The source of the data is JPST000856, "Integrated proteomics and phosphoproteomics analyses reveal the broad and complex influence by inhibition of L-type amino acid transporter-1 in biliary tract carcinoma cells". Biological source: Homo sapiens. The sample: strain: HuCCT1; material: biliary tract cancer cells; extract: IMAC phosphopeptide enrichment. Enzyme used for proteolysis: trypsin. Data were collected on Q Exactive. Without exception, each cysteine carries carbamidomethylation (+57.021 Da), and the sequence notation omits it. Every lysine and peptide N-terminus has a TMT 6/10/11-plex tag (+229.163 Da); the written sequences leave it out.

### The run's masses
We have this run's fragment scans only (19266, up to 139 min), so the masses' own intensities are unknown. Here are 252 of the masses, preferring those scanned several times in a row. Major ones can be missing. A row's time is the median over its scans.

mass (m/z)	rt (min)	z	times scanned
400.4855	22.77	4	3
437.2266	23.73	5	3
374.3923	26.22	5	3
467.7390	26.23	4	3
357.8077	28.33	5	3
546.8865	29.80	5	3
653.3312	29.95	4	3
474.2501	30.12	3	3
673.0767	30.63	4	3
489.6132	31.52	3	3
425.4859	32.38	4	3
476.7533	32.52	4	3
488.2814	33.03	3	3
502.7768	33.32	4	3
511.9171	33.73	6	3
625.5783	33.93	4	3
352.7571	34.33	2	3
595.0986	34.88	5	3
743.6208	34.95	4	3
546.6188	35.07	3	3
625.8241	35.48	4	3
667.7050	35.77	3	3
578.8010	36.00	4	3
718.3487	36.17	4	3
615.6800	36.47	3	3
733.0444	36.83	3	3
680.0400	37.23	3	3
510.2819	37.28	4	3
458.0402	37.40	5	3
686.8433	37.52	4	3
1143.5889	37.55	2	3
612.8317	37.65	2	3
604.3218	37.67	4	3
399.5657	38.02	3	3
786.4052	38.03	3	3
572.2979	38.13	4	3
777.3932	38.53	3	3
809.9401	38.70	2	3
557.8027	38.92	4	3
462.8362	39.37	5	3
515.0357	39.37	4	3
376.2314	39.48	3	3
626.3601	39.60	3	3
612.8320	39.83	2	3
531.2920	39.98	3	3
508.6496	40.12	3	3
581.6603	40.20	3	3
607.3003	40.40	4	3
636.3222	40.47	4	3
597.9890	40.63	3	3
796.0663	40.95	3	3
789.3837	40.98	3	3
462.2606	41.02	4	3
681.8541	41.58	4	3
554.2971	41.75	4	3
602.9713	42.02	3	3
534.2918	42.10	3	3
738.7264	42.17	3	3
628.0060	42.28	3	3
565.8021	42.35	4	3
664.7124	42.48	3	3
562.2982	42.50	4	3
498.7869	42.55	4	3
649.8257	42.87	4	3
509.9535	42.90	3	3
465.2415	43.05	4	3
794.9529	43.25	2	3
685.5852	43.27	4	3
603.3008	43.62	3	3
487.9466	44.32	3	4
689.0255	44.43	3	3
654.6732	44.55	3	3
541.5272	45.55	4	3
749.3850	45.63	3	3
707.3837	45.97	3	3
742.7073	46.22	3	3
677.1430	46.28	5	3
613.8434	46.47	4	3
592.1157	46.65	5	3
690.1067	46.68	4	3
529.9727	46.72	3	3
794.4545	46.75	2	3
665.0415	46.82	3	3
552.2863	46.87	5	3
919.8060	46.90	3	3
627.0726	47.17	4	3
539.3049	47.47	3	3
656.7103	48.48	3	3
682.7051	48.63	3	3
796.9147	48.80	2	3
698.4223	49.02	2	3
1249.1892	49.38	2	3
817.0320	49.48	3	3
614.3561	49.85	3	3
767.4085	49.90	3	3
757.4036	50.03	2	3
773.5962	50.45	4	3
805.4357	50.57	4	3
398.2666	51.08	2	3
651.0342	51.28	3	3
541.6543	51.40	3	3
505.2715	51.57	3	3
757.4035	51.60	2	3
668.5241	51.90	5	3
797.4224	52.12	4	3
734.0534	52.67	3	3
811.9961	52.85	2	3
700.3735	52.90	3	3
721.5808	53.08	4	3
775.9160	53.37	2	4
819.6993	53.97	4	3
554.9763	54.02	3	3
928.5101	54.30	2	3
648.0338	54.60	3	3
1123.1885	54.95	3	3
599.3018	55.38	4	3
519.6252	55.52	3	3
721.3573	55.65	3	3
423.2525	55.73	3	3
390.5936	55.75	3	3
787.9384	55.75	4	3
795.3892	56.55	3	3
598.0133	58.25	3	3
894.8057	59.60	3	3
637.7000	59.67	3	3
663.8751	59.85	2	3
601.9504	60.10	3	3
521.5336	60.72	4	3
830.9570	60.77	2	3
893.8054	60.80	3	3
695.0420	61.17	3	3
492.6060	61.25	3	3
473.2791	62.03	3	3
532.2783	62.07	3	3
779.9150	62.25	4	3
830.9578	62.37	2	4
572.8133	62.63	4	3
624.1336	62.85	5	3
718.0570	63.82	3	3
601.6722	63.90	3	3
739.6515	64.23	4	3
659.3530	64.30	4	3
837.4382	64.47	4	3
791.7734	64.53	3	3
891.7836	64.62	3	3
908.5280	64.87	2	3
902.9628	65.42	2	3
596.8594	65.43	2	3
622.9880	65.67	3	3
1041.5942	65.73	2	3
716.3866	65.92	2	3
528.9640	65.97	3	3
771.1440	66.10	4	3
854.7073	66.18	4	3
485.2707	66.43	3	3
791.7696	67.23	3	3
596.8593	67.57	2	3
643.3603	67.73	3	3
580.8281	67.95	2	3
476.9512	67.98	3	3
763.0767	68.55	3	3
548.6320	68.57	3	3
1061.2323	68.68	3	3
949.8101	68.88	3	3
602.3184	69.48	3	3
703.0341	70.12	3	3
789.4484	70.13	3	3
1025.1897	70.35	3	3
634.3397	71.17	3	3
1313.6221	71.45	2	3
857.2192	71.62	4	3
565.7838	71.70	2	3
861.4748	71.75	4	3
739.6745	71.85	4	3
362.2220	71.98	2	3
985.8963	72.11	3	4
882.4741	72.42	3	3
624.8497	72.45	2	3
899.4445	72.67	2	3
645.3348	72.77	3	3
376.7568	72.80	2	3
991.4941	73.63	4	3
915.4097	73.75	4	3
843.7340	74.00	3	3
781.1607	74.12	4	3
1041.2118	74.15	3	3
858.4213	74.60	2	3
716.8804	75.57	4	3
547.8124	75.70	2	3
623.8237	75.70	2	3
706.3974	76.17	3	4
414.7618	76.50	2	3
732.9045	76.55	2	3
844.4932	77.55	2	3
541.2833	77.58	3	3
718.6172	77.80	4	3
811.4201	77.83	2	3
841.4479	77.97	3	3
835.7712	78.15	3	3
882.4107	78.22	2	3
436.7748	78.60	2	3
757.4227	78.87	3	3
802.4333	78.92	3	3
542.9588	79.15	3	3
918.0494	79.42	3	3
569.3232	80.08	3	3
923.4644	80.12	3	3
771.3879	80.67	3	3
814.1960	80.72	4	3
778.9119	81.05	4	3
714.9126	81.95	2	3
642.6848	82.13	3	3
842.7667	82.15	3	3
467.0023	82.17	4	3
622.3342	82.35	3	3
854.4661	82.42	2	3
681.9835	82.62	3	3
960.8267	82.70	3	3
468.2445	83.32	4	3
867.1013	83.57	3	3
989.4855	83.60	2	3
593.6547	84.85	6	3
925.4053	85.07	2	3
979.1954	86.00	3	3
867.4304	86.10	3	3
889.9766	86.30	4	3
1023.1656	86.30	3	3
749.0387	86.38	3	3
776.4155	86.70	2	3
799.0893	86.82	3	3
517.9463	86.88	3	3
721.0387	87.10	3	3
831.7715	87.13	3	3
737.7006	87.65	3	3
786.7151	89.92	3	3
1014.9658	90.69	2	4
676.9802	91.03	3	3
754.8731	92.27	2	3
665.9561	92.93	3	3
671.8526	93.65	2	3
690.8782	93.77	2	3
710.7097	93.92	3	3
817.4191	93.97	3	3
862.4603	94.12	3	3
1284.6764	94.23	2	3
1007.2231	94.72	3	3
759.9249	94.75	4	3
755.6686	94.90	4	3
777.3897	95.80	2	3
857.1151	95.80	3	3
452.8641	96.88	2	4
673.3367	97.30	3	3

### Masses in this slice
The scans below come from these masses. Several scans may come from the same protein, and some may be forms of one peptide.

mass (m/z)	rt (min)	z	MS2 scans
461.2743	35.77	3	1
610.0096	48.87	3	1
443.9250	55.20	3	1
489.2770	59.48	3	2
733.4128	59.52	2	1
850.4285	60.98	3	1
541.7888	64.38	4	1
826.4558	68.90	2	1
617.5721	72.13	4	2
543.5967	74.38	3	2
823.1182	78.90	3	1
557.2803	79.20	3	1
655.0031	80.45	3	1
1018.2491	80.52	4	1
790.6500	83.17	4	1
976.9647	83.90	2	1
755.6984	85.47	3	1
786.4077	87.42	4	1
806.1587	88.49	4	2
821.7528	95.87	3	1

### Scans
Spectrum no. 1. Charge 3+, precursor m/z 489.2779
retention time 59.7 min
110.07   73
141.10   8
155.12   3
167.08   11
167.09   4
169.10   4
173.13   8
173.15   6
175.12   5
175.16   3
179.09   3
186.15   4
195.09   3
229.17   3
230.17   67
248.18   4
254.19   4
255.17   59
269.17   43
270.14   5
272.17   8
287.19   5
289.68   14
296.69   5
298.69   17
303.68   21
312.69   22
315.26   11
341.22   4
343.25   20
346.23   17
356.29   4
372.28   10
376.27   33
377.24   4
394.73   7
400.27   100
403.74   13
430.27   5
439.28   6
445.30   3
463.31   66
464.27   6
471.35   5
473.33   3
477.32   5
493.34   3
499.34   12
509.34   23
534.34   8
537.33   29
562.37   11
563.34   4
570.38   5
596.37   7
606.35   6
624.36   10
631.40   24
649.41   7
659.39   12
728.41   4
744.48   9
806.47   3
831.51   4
Assignments: 376.27 (y1), 463.31 (y2), 562.37 (y3), 343.25 (b1), 400.27 (b2), 537.33 (b3), 269.17 (b3++), 624.36 (b4), 312.69 (b4++), 445.30 (y2-H2O), 631.40 (y4-H3PO4), 744.48 (y5-H3PO4), 831.51 (y6-H3PO4), 606.35 (b4-H2O), 303.68 (b4-H2O++), 806.47 (b6-H3PO4), 403.74 (b6-H3PO4++), 315.26 (a1), 372.28 (a2), 509.34 (a3), 596.37 (a4), 167.09 (int(GH-CO)), 195.09 (int(GH)), 110.07 (imm H), 230.17 (intact tag)
Proposed peptide: LGHSLS[Phospho]VSK (95%)

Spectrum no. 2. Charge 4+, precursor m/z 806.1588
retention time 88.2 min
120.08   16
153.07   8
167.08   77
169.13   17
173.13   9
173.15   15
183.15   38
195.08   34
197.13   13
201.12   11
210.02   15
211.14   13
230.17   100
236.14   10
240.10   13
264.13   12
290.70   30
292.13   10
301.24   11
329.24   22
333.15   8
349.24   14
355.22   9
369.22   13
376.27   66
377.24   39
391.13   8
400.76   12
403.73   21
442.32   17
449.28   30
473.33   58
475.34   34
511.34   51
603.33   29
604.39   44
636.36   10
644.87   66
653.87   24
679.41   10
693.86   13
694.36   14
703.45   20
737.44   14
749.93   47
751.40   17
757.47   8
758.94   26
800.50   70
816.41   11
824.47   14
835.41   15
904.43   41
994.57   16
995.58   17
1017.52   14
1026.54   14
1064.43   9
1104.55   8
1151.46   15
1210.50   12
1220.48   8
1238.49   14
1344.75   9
Assignments: 376.27 (y1), 473.33 (y2), 693.86 (y9++), 329.24 (b1), 442.32 (b2), 835.41 (b5), 679.41 (y4-H3PO4), 644.87 (y9-H3PO4++), 749.93 (y11-H3PO4++), 511.34 (b3-H3PO4), 737.44 (b5-H3PO4), 824.47 (b6-H3PO4), 904.43 (b6-H2O), 1017.52 (b7-H2O), 1104.55 (b8-H2O), 301.24 (a1), 391.13 (int(CTE)), 230.17 (intact tag), 694.36 (y9++ iso1)
Proposed peptide: VLS[Phospho]PESLSCTEIPIPLNERHS[Phospho]PK (90%)

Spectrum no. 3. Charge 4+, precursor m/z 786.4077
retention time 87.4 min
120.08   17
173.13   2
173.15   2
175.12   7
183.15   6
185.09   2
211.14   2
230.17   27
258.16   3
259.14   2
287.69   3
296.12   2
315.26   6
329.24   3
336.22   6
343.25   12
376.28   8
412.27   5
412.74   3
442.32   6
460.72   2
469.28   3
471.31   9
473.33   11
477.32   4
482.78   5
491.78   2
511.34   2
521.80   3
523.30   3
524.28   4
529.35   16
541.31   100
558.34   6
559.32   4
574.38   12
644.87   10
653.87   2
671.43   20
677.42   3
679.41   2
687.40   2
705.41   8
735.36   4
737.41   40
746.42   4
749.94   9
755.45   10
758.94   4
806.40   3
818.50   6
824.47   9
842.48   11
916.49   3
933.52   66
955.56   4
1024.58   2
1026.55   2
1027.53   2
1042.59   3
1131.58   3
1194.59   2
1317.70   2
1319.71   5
Assignments: 376.28 (y1), 473.33 (y2), 329.24 (b1), 442.32 (b2), 529.35 (b3), 755.45 (b5), 842.48 (b6), 955.56 (b7), 1042.59 (b8), 679.41 (y4-H3PO4), 482.78 (y6-H3PO4++), 644.87 (y9-H3PO4++), 749.94 (y11-H3PO4++), 511.34 (b3-H2O), 824.47 (b6-H2O), 1024.58 (b8-H2O), 230.17 (intact tag)
Proposed peptide: VLSPESLSCTEIPIPLNERHS[Phospho]PK as its M+1 isotope (95%)

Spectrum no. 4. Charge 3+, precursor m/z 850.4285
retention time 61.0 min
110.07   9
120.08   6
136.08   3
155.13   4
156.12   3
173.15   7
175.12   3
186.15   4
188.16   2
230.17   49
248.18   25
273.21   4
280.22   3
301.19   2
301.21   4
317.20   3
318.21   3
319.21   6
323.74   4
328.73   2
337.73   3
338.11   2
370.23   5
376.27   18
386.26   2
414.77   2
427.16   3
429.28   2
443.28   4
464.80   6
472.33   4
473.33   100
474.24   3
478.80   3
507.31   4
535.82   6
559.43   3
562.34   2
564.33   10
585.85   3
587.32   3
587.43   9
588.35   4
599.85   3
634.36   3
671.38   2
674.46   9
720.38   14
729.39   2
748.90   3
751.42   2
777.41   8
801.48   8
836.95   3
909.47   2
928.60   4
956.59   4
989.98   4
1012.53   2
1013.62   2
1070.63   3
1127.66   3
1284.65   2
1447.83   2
Assignments: 376.27 (y1), 473.33 (y2), 588.35 (y3), 751.42 (y4), 1012.53 (y7), 587.43 (b1), 674.46 (b2), 337.73 (b2++), 386.26 (b3++), 414.77 (b4++), 443.28 (b5++), 956.59 (b6), 478.80 (b6++), 1013.62 (b7), 507.31 (b7++), 1070.63 (b8), 535.82 (b8++), 1127.66 (b9), 564.33 (b9++), 599.85 (b10++), 328.73 (b2-H2O++), 634.36 (b11-H3PO4++), 720.38 (b13-H3PO4++), 748.90 (b14-H3PO4++), 777.41 (b15-H3PO4++), 989.98 (b18-H3PO4++), 559.43 (a1), 928.60 (a6), 120.08 (imm F), 136.08 (imm Y), 230.17 (intact tag)
Proposed peptide: KSPGGAGGGAS[Phospho]GDGGFYDPK (99%)

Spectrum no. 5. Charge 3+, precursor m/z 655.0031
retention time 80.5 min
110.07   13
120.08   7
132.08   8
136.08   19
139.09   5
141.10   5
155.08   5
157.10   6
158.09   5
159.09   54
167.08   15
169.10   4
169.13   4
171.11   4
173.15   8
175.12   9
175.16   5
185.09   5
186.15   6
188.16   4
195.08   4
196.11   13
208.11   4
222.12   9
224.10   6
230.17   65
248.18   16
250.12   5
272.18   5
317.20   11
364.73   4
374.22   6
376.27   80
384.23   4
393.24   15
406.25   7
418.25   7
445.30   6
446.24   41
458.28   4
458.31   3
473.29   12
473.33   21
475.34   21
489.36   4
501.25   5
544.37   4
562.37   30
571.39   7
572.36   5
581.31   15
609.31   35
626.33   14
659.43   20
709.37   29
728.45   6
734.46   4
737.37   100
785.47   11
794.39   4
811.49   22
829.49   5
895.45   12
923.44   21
Assignments: 376.27 (y1), 475.34 (y2), 562.37 (y3), 659.43 (y4), 317.20 (b1), 446.24 (b2), 609.31 (b3), 737.37 (b4), 923.44 (b5), 544.37 (y3-H2O), 728.45 (y5-H3PO4), 364.73 (y5-H3PO4++), 829.49 (y6-H3PO4), 418.25 (a2), 581.31 (a3), 709.37 (a4), 895.45 (a5), 157.10 (int(PS-CO)), 167.08 (int(PS-H2O)), 185.09 (int(PS)), 136.08 (imm Y), 159.09 (imm W), 230.17 (intact tag)
Proposed peptide: SEYQWITS[Phospho]PSVK (98%)

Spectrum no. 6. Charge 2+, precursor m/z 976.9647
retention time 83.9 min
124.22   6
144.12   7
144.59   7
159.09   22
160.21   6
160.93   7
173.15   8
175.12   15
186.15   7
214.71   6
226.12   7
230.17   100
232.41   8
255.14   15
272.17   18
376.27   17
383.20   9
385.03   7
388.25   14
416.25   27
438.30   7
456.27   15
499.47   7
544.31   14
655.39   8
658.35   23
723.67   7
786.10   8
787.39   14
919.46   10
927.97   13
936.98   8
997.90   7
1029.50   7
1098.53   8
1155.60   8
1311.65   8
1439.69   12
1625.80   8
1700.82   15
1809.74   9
Assignments: 175.12 (y1), 272.17 (y2), 787.39 (y6), 1029.50 (y8), 416.25 (b1), 544.31 (b2), 658.35 (b3), 255.14 (y2-NH3), 383.20 (y3-NH3), 1098.53 (y9-H3PO4), 1311.65 (y11-H3PO4), 1439.69 (y12-H3PO4), 1155.60 (b8-H3PO4), 388.25 (a1), 927.97 (precursor-H3PO4++), 226.12 (int(QP)), 159.09 (imm W), 230.17 (intact tag)
Proposed peptide: WQNVS[Phospho]LESWNQPR (99%)

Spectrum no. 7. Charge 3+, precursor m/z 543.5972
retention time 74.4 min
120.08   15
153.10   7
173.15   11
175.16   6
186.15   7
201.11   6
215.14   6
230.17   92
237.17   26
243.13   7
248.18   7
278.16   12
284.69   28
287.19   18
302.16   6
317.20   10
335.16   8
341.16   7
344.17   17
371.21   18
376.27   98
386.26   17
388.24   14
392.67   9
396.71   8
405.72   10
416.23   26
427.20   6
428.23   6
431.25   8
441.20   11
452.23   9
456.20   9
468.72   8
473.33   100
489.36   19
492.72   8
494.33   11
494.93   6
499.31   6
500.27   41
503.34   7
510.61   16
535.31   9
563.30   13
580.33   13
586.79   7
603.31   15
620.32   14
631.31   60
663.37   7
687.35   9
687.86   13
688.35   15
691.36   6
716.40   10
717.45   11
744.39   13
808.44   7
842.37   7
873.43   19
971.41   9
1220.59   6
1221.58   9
Assignments: none
Proposed peptide: not identified

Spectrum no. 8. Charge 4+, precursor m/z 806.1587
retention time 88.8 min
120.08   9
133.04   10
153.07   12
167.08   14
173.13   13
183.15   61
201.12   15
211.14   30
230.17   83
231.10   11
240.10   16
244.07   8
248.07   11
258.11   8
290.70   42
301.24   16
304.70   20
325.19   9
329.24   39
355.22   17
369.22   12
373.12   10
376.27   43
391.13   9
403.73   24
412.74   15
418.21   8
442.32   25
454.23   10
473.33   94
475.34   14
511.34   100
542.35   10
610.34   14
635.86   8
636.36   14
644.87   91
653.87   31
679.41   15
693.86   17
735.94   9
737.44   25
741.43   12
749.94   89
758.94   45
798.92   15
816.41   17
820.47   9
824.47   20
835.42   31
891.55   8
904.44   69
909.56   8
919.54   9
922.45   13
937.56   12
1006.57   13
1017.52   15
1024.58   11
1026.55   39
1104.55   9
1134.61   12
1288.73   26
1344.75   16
Same precursor as scan 2. The peaks in common include scan 2's b1, b2, b5, y1, y2 and y9++.
Assignments: 376.27 (y1), 473.33 (y2), 693.86 (y9++), 798.92 (y11++), 329.24 (b1), 442.32 (b2), 835.42 (b5), 922.45 (b6), 542.35 (y3-H3PO4), 679.41 (y4-H3PO4), 1288.73 (y9-H3PO4), 644.87 (y9-H3PO4++), 749.94 (y11-H3PO4++), 511.34 (b3-H3PO4), 737.44 (b5-H3PO4), 824.47 (b6-H3PO4), 904.44 (b6-H2O), 937.56 (b7-H3PO4), 1017.52 (b7-H2O), 1024.58 (b8-H3PO4), 1104.55 (b8-H2O), 301.24 (a1), 173.13 (int(SL-CO)), 183.15 (int(IP-CO)), 201.12 (int(SL)), 211.14 (int(IP)), 231.10 (int(TE)), 248.07 (int(SC)), 325.19 (int(PLN)), 373.12 (int(CTE-H2O)), 391.13 (int(CTE)), 454.23 (int(PLNE)), 133.04 (imm C(cam)), 230.17 (intact tag)
Proposed peptide: VLS[Phospho]PESLSCTEIPIPLNERHS[Phospho]PK (99%)

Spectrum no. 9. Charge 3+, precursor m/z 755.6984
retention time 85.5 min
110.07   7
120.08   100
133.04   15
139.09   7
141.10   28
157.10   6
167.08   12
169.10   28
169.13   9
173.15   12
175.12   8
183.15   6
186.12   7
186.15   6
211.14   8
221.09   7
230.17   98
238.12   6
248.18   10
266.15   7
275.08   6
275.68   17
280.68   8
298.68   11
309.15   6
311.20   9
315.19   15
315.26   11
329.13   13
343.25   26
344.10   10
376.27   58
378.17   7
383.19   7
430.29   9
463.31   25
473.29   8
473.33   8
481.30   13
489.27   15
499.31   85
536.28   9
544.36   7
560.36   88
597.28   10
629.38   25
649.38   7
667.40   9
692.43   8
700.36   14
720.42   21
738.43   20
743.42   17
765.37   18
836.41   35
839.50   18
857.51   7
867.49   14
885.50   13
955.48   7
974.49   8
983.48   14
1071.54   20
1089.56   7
Assignments: 376.27 (y1), 463.31 (y2), 560.36 (y3), 280.68 (y3++), 343.25 (b1), 430.29 (b2), 597.28 (b3), 765.37 (b5), 836.41 (b6), 983.48 (b7), 629.38 (y4-H3PO4), 315.19 (y4-H3PO4++), 743.42 (y5-H3PO4), 974.49 (y7-H3PO4), 1071.54 (y8-H3PO4), 536.28 (y8-H3PO4++), 499.31 (b3-H3PO4), 667.40 (b5-H3PO4), 738.43 (b6-H3PO4), 885.50 (b7-H3PO4), 315.26 (a1), 955.48 (a7), 141.10 (int(PA-CO)), 169.10 (int(PA)), 183.15 (int(LP-CO)), 211.14 (int(LP)), 275.08 (int(CN)), 329.13 (int(PAC)), 120.08 (imm F), 133.04 (imm C(cam)), 230.17 (intact tag)
Proposed peptide: LSS[Phospho]PAAFLPACNS[Phospho]PSK (98%)

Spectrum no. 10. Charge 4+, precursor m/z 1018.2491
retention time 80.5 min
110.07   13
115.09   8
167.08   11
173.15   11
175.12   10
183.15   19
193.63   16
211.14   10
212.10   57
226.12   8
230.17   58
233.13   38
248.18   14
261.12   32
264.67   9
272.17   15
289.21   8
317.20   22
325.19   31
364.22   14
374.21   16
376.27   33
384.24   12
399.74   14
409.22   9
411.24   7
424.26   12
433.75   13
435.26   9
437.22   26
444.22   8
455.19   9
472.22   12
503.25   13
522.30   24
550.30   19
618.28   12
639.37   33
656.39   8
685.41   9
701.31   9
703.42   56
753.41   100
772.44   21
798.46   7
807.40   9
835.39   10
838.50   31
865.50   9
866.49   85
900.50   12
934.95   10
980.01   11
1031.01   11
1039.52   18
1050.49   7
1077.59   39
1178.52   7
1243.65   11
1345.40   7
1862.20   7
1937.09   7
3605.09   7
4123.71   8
Assignments: 376.27 (y1), 703.42 (y4), 317.20 (b1), 639.37 (b4), 753.41 (b5), 866.49 (b6), 1077.59 (b8), 685.41 (y4-H2O), 772.44 (y5-H3PO4), 900.50 (y6-H3PO4), 1243.65 (y9-H3PO4), 1039.52 (y17-H3PO4++), 289.21 (a1), 838.50 (a6), 325.19 (int(NIP)), 374.21 (int(PYL)), 424.26 (int(VPIN)), 437.22 (int(PPQN)), 472.22 (int(PNPY)), 503.25 (int(PYLE)), 550.30 (int(PPQNI)), 618.28 (int(PYLED)), 110.07 (imm H), 230.17 (intact tag)
Proposed peptide: SPPQNIPNPYLEDTVPINVCGGHSQQQS[Phospho]PTEK (90%)

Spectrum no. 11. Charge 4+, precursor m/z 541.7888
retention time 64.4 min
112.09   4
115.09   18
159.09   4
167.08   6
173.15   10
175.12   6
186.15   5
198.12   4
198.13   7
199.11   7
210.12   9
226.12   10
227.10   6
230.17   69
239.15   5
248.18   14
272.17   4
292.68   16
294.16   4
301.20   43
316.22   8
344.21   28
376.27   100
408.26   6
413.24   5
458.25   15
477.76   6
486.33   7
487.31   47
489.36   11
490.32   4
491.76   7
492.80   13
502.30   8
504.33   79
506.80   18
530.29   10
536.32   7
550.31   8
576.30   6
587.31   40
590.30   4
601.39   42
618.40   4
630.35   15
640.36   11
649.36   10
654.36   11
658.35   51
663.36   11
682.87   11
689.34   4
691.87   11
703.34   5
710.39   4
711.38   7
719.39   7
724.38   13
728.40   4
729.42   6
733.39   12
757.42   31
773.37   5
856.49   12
Assignments: 376.27 (y1), 504.33 (y2), 601.39 (y3), 301.20 (y3++), 344.21 (b1), 530.29 (b2), 587.31 (b3), 658.35 (b4), 757.42 (b5), 856.49 (b6), 506.80 (b7++), 590.30 (b8++), 703.34 (b10++), 486.33 (y2-H2O), 487.31 (y2-NH3), 292.68 (y3-NH3++), 654.36 (b10-H3PO4++), 682.87 (b11-H3PO4++), 733.39 (b12-H3PO4++), 773.37 (b12-H2O++), 316.22 (a1), 502.30 (a2), 630.35 (a4), 729.42 (a5), 198.12 (int(PQ-CO)), 199.11 (int(TP)), 226.12 (int(PQ)), 227.10 (int(PE)), 112.09 (imm R-NH3), 159.09 (imm W), 230.17 (intact tag)
Proposed peptide: NWGAVVRS[Phospho]PEGTPQK (65%) or NWGAVVRSPEGT[Phospho]PQK (30%)
These differ only in where the modification sits.

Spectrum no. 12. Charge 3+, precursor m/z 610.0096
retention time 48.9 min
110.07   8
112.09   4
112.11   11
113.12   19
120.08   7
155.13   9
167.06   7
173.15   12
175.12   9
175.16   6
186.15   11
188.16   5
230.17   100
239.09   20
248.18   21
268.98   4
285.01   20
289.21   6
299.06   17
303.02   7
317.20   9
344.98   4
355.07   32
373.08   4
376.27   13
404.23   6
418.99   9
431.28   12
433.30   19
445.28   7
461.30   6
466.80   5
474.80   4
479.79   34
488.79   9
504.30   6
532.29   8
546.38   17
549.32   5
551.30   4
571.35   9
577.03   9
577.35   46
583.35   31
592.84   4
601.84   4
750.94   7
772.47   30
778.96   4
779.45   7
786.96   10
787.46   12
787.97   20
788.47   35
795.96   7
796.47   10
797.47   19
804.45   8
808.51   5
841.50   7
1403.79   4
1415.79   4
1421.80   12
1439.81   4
Assignments: 376.27 (y1), 433.30 (y2), 546.38 (y3), 772.47 (y5), 317.20 (b1), 404.23 (b2), 532.29 (b3), 445.28 (b4++), 841.50 (y6-H3PO4), 479.79 (b5-H3PO4++), 592.84 (b7-H3PO4++), 289.21 (a1), 504.30 (a3), 577.35 (precursor-H3PO4+++), 230.17 (intact tag)
Proposed peptide: SSQKS[Phospho]PELGK (99%)

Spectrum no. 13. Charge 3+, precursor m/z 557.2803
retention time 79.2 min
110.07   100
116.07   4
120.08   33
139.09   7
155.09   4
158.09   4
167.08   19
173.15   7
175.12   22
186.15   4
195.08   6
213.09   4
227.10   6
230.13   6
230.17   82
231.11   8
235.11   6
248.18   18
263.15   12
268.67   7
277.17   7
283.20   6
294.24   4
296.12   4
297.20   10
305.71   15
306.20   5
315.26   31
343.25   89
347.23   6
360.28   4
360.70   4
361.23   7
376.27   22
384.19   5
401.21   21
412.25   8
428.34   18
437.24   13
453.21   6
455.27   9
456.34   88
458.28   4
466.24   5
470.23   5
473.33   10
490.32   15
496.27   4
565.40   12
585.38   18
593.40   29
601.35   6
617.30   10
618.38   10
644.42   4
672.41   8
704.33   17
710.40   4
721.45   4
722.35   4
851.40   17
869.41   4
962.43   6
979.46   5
Assignments: 175.12 (y1), 401.21 (y3), 343.25 (b1), 456.34 (b2), 593.40 (b3), 297.20 (b3++), 721.45 (b4), 361.23 (b4++), 158.09 (y1-NH3), 384.19 (y3-NH3), 470.23 (y4-H3PO4), 617.30 (y5-H3PO4), 704.33 (y6-H3PO4), 851.40 (y7-H3PO4), 979.46 (y8-H3PO4), 315.26 (a1), 428.34 (a2), 565.40 (a3), 227.10 (int(PE)), 235.11 (int(FS)), 110.07 (imm H), 120.08 (imm F), 230.17 (intact tag)
Proposed peptide: LLHQFSFS[Phospho]PER (98%)

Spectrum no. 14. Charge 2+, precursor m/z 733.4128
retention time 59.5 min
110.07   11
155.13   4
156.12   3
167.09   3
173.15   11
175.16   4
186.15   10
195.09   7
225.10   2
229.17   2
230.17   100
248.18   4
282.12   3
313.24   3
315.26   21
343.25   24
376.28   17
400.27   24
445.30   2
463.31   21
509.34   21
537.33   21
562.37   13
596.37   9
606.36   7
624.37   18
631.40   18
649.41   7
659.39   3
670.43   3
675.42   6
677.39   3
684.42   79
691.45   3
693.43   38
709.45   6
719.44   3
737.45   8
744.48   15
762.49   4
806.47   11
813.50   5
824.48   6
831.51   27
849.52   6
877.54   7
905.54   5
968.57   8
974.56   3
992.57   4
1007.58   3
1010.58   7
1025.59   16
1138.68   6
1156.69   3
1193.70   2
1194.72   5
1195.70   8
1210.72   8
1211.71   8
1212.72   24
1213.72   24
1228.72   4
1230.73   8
Same neutral mass as scan 1, in a different charge state and at about the same time. Shared peaks include scan 1's b1, b2, b3, b4, y1, y2 and y3.
Assignments: 376.28 (y1), 463.31 (y2), 562.37 (y3), 343.25 (b1), 400.27 (b2), 537.33 (b3), 624.37 (b4), 737.45 (b5), 445.30 (y2-H2O), 631.40 (y4-H3PO4), 744.48 (y5-H3PO4), 831.51 (y6-H3PO4), 968.57 (y7-H3PO4), 1025.59 (y8-H3PO4), 606.36 (b4-H2O), 719.44 (b5-H2O), 806.47 (b6-H3PO4), 905.54 (b7-H3PO4), 992.57 (b8-H3PO4), 315.26 (a1), 509.34 (a3), 596.37 (a4), 709.45 (a5), 684.42 (precursor-H3PO4++), 167.09 (int(GH-CO)), 195.09 (int(GH)), 225.10 (int(HS)), 282.12 (int(GHS)), 110.07 (imm H), 230.17 (intact tag)
Proposed peptide: LGHSLS[Phospho]VSK (98%)

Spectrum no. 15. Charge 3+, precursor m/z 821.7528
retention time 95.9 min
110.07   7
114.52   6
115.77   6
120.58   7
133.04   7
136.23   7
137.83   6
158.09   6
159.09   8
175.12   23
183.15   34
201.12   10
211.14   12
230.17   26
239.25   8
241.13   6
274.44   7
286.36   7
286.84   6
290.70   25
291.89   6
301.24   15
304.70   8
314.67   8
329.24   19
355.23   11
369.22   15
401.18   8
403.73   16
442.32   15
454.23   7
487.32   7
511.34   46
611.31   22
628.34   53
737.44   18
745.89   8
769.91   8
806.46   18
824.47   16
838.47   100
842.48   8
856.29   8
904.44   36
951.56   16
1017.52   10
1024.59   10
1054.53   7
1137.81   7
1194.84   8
Compared with scan 8, the neutral mass is about 758.37 Da lighter. Recurring here: scan 8's b1 and b2. Shifted by that mass, divided by the ion's charge: that scan's y9++ to 314.67 (y5++ here).
Assignments: 175.12 (y1), 628.34 (y5), 314.67 (y5++), 838.47 (y7), 951.56 (y8), 329.24 (b1), 442.32 (b2), 158.09 (y1-NH3), 401.18 (y3-NH3), 611.31 (y5-NH3), 511.34 (b3-H3PO4), 737.44 (b5-H3PO4), 824.47 (b6-H3PO4), 904.44 (b6-H2O), 1017.52 (b7-H2O), 1024.59 (b8-H3PO4), 301.24 (a1), 183.15 (int(IP-CO)), 201.12 (int(SL)), 211.14 (int(IP)), 454.23 (int(PLNE)), 133.04 (imm C(cam)), 230.17 (intact tag)
Proposed peptide: VLS[Phospho]PESLSCTEIPIPLNER (99%)

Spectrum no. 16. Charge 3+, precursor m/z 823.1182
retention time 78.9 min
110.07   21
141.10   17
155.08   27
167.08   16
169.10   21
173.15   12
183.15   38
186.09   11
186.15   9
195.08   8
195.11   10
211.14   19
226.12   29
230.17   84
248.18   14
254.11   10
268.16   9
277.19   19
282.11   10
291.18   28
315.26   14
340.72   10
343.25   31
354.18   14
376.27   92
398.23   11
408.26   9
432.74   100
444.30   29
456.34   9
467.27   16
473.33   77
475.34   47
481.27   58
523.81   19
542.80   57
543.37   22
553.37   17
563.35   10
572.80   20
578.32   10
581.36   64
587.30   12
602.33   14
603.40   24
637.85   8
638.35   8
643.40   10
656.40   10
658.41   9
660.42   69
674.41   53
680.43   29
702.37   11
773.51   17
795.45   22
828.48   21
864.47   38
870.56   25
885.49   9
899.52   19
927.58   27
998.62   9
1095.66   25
Assignments: 376.27 (y1), 475.34 (y2), 603.40 (y3), 660.42 (y4), 773.51 (y5), 870.56 (y6), 927.58 (y7), 998.62 (y8), 1095.66 (y9), 343.25 (b1), 444.30 (b2), 581.36 (b3), 291.18 (b3++), 680.43 (b4), 340.72 (b4++), 795.45 (b5), 398.23 (b5++), 643.40 (y4-NH3), 563.35 (b3-H2O), 864.47 (b6-H3PO4), 432.74 (b6-H3PO4++), 481.27 (b7-H3PO4++), 602.33 (b9-H3PO4++), 637.85 (b10-H3PO4++), 315.26 (a1), 553.37 (a3), 141.10 (int(AP-CO)), 155.08 (int(GP)), 169.10 (int(AP)), 183.15 (int(PL-CO)), 186.09 (int(GQ)), 211.14 (int(PL)), 226.12 (int(PAG)), 268.16 (int(GPL)), 110.07 (imm H), 230.17 (intact tag), 638.35 (b10-H3PO4++ iso1)
Proposed peptide: LTHVDS[Phospho]PLEAPAGPLGQVK (99%)

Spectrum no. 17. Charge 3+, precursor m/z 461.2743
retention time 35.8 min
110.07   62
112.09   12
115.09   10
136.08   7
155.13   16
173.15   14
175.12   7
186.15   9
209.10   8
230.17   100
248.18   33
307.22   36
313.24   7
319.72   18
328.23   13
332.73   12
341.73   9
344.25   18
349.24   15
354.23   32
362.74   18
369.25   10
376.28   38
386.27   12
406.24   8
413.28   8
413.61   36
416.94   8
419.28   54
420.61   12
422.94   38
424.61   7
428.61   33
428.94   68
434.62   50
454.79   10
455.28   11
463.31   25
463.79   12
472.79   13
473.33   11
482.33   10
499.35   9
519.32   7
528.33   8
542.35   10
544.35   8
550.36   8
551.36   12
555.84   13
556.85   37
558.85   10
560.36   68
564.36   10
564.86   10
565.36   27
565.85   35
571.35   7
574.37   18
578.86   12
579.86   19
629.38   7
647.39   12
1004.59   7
Assignments: 376.28 (y1), 463.31 (y2), 560.36 (y3), 386.27 (b1), 499.35 (b2), 328.23 (b3++), 542.35 (y3-H2O), 629.38 (y4-H3PO4), 482.33 (b2-NH3), 319.72 (b3-NH3++), 362.74 (b4-H3PO4++), 454.79 (b6-H3PO4++), 428.61 (precursor-H3PO4+++), 112.09 (imm R-NH3), 230.17 (intact tag)
Proposed peptide: RLRS[Phospho]PSK (99%)

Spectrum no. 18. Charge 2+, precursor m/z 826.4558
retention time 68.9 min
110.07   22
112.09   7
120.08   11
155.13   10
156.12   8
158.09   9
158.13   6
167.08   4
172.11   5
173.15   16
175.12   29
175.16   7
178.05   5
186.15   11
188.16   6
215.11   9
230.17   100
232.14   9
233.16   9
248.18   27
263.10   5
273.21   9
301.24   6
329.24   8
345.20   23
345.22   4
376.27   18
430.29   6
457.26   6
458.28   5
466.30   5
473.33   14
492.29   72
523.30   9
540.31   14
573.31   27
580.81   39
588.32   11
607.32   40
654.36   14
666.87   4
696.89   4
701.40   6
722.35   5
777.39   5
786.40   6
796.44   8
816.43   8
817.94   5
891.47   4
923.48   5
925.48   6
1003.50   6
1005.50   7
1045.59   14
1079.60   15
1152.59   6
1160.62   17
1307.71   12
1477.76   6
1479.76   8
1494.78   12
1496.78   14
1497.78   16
Assignments: 175.12 (y1), 232.14 (y2), 345.22 (y3), 492.29 (y4), 607.32 (y5), 722.35 (y6), 1079.60 (y7), 540.31 (y7++), 345.20 (b1), 458.28 (b2), 573.31 (b3), 1045.59 (b5), 523.30 (b5++), 1160.62 (b6), 580.81 (b6++), 158.09 (y1-NH3), 215.11 (y2-NH3), 430.29 (a2), 817.94 (precursor-NH3++), 263.10 (int(DF)), 588.32 (int(DKD)), 701.40 (int(LDKD)), 112.09 (imm R-NH3), 120.08 (imm F), 230.17 (intact tag)
Proposed peptide: DLDKDDFLGR (99%)

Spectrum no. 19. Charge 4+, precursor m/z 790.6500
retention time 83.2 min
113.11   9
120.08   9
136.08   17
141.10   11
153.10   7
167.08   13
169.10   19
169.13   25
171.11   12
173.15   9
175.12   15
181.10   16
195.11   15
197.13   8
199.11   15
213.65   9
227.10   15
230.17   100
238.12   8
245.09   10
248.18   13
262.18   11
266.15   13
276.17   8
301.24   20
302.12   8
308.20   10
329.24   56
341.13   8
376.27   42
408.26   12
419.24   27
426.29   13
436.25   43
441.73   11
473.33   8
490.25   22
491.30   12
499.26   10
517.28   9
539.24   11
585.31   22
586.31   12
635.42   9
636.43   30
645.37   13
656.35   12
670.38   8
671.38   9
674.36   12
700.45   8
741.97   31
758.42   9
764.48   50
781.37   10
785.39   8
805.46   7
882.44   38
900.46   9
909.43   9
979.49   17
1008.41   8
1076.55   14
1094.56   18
Assignments: 175.12 (y1), 419.24 (y3), 539.24 (y9++), 329.24 (b1), 426.29 (b2), 636.43 (b4), 764.48 (b5), 585.31 (y5-H3PO4), 656.35 (y6-H3PO4), 785.39 (y7-H3PO4), 882.44 (y8-H3PO4), 441.73 (y8-H3PO4++), 979.49 (y9-H3PO4), 490.25 (y9-H3PO4++), 1076.55 (y10-H3PO4), 301.24 (a1), 266.15 (int(PAP)), 302.12 (int(PM[Oxidation]G)), 308.20 (int(PPL)), 436.25 (int(PPLQ)), 120.08 (imm F), 230.17 (intact tag)
Proposed peptide: VPPLQPM[Oxidation]GPTCPTPAPVPPPEAPS[Phospho]PFR (90%)

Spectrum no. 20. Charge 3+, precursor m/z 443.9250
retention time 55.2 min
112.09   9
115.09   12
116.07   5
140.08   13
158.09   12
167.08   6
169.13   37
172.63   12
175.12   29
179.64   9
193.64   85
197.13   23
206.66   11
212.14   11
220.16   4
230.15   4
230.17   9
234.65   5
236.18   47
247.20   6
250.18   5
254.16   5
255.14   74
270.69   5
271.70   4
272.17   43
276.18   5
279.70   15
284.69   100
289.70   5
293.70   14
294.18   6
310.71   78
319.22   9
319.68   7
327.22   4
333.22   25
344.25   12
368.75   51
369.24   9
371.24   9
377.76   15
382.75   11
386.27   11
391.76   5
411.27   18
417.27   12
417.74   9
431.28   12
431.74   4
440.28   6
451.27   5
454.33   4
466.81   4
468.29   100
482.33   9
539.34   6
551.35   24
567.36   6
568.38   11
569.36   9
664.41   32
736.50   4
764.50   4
Assignments: 175.12 (y1), 386.27 (b1), 193.64 (b1++), 250.18 (b2++), 293.70 (b3++), 158.09 (y1-NH3), 482.33 (b2-NH3), 568.38 (b3-H2O), 569.36 (b3-NH3), 284.69 (b3-H2O++), 112.09 (imm R-NH3), 230.17 (intact tag)
Proposed peptide: RLSTHSPFR (85%) or other (15%)

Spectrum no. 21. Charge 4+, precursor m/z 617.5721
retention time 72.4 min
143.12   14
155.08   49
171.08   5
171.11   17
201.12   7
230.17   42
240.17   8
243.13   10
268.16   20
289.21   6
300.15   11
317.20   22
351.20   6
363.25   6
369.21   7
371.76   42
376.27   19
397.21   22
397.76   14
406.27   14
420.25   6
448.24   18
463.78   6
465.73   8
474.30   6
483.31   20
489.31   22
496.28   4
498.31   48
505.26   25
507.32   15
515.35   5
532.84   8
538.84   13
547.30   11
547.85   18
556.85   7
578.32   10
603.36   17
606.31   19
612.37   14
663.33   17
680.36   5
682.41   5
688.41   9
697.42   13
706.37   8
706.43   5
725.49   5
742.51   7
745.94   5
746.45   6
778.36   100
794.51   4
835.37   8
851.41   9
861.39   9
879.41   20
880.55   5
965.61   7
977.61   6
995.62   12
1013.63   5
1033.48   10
Assignments: 376.27 (y1), 742.51 (y4), 371.76 (y4++), 547.30 (y7++), 317.20 (b1), 448.24 (b2), 505.26 (b3), 606.31 (b4), 663.33 (b5), 778.36 (b6), 879.41 (b7), 1033.48 (b9), 515.35 (y2-NH3), 725.49 (y4-NH3), 363.25 (y4-NH3++), 406.27 (y5-H3PO4++), 995.62 (y7-H3PO4), 498.31 (y7-H3PO4++), 547.85 (y8-H3PO4++), 612.37 (y9-H3PO4++), 697.42 (y11-H3PO4++), 745.94 (y12-H3PO4++), 861.39 (b7-H2O), 289.21 (a1), 420.25 (a2), 578.32 (a4), 851.41 (a7), 143.12 (int(GL-CO)), 155.08 (int(PG)), 171.11 (int(GL)), 243.13 (int(LE)), 268.16 (int(PGL)), 300.15 (int(GLE)), 369.21 (int(TPGL)), 397.21 (int(PGLE)), 496.28 (int(PGLEV)), 230.17 (intact tag)
Proposed peptide: SMGTGDTPGLEVPSS[Phospho]PLRK (95%)

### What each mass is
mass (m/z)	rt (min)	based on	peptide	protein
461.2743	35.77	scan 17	RLRS[Phospho]PSK	JCAD (or a close relative)
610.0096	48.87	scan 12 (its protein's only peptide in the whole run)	SSQKS[Phospho]PELGK	ZNF629 (rests on one peptide)
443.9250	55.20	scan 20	RLSTHSPFR	EPB41
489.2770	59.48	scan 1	LGHSLS[Phospho]VSK	JCAD
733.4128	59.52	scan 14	LGHSLS[Phospho]VSK	JCAD
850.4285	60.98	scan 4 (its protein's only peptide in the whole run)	KSPGGAGGGAS[Phospho]GDGGFYDPK	NECTIN2 (rests on one peptide)
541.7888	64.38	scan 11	NWGAVVRS[Phospho]PEGTPQK (site uncertain)	ZC3HC1
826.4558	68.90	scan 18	DLDKDDFLGR	ESYT1
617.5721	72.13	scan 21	SMGTGDTPGLEVPSS[Phospho]PLRK	ZC3HC1
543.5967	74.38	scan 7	unlabelled	-
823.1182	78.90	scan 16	LTHVDS[Phospho]PLEAPAGPLGQVK	ESYT1
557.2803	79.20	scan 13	LLHQFSFS[Phospho]PER	ANAPC2
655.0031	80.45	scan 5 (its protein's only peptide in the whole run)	SEYQWITS[Phospho]PSVK	CEP78 (rests on one peptide)
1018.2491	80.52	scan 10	SPPQNIPNPYLEDTVPINVCGGHSQQQS[Phospho]PTEK	JCAD
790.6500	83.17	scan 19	VPPLQPM[Oxidation]GPTCPTPAPVPPPEAPS[Phospho]PFR	PELP1
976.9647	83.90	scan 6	WQNVS[Phospho]LESWNQPR	JCAD
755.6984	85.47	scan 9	LSS[Phospho]PAAFLPACNS[Phospho]PSK	C2CD5
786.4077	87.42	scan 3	VLSPESLSCTEIPIPLNERHS[Phospho]PK as its M+1 isotope	JCAD
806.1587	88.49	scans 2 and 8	VLS[Phospho]PESLSCTEIPIPLNERHS[Phospho]PK	JCAD
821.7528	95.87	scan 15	VLS[Phospho]PESLSCTEIPIPLNER	JCAD

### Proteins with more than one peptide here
- Scans 1, 2, 3, 6, 8, 10, 14, 15 and 17: 6 peptides of Junctional cadherin 5-associated protein (JCAD, Q9P266). These scans cover residues 181-193, 235-257, 348-379, 1232-1238 and 1314-1322 of its 1359 residues. 1 of the peptides could also come from a close relative.
- Scans 11 and 21: 2 peptides of Zinc finger C3HC-type protein 1 (ZC3HC1, Q86WB0). These scans cover residues 17-31 and 381-399 of its 502 residues.
- Scans 16 and 18: 2 peptides of Extended synaptotagmin-1 (ESYT1, Q9BSJ8). These scans cover residues 724-733 and 958-976 of its 1104 residues.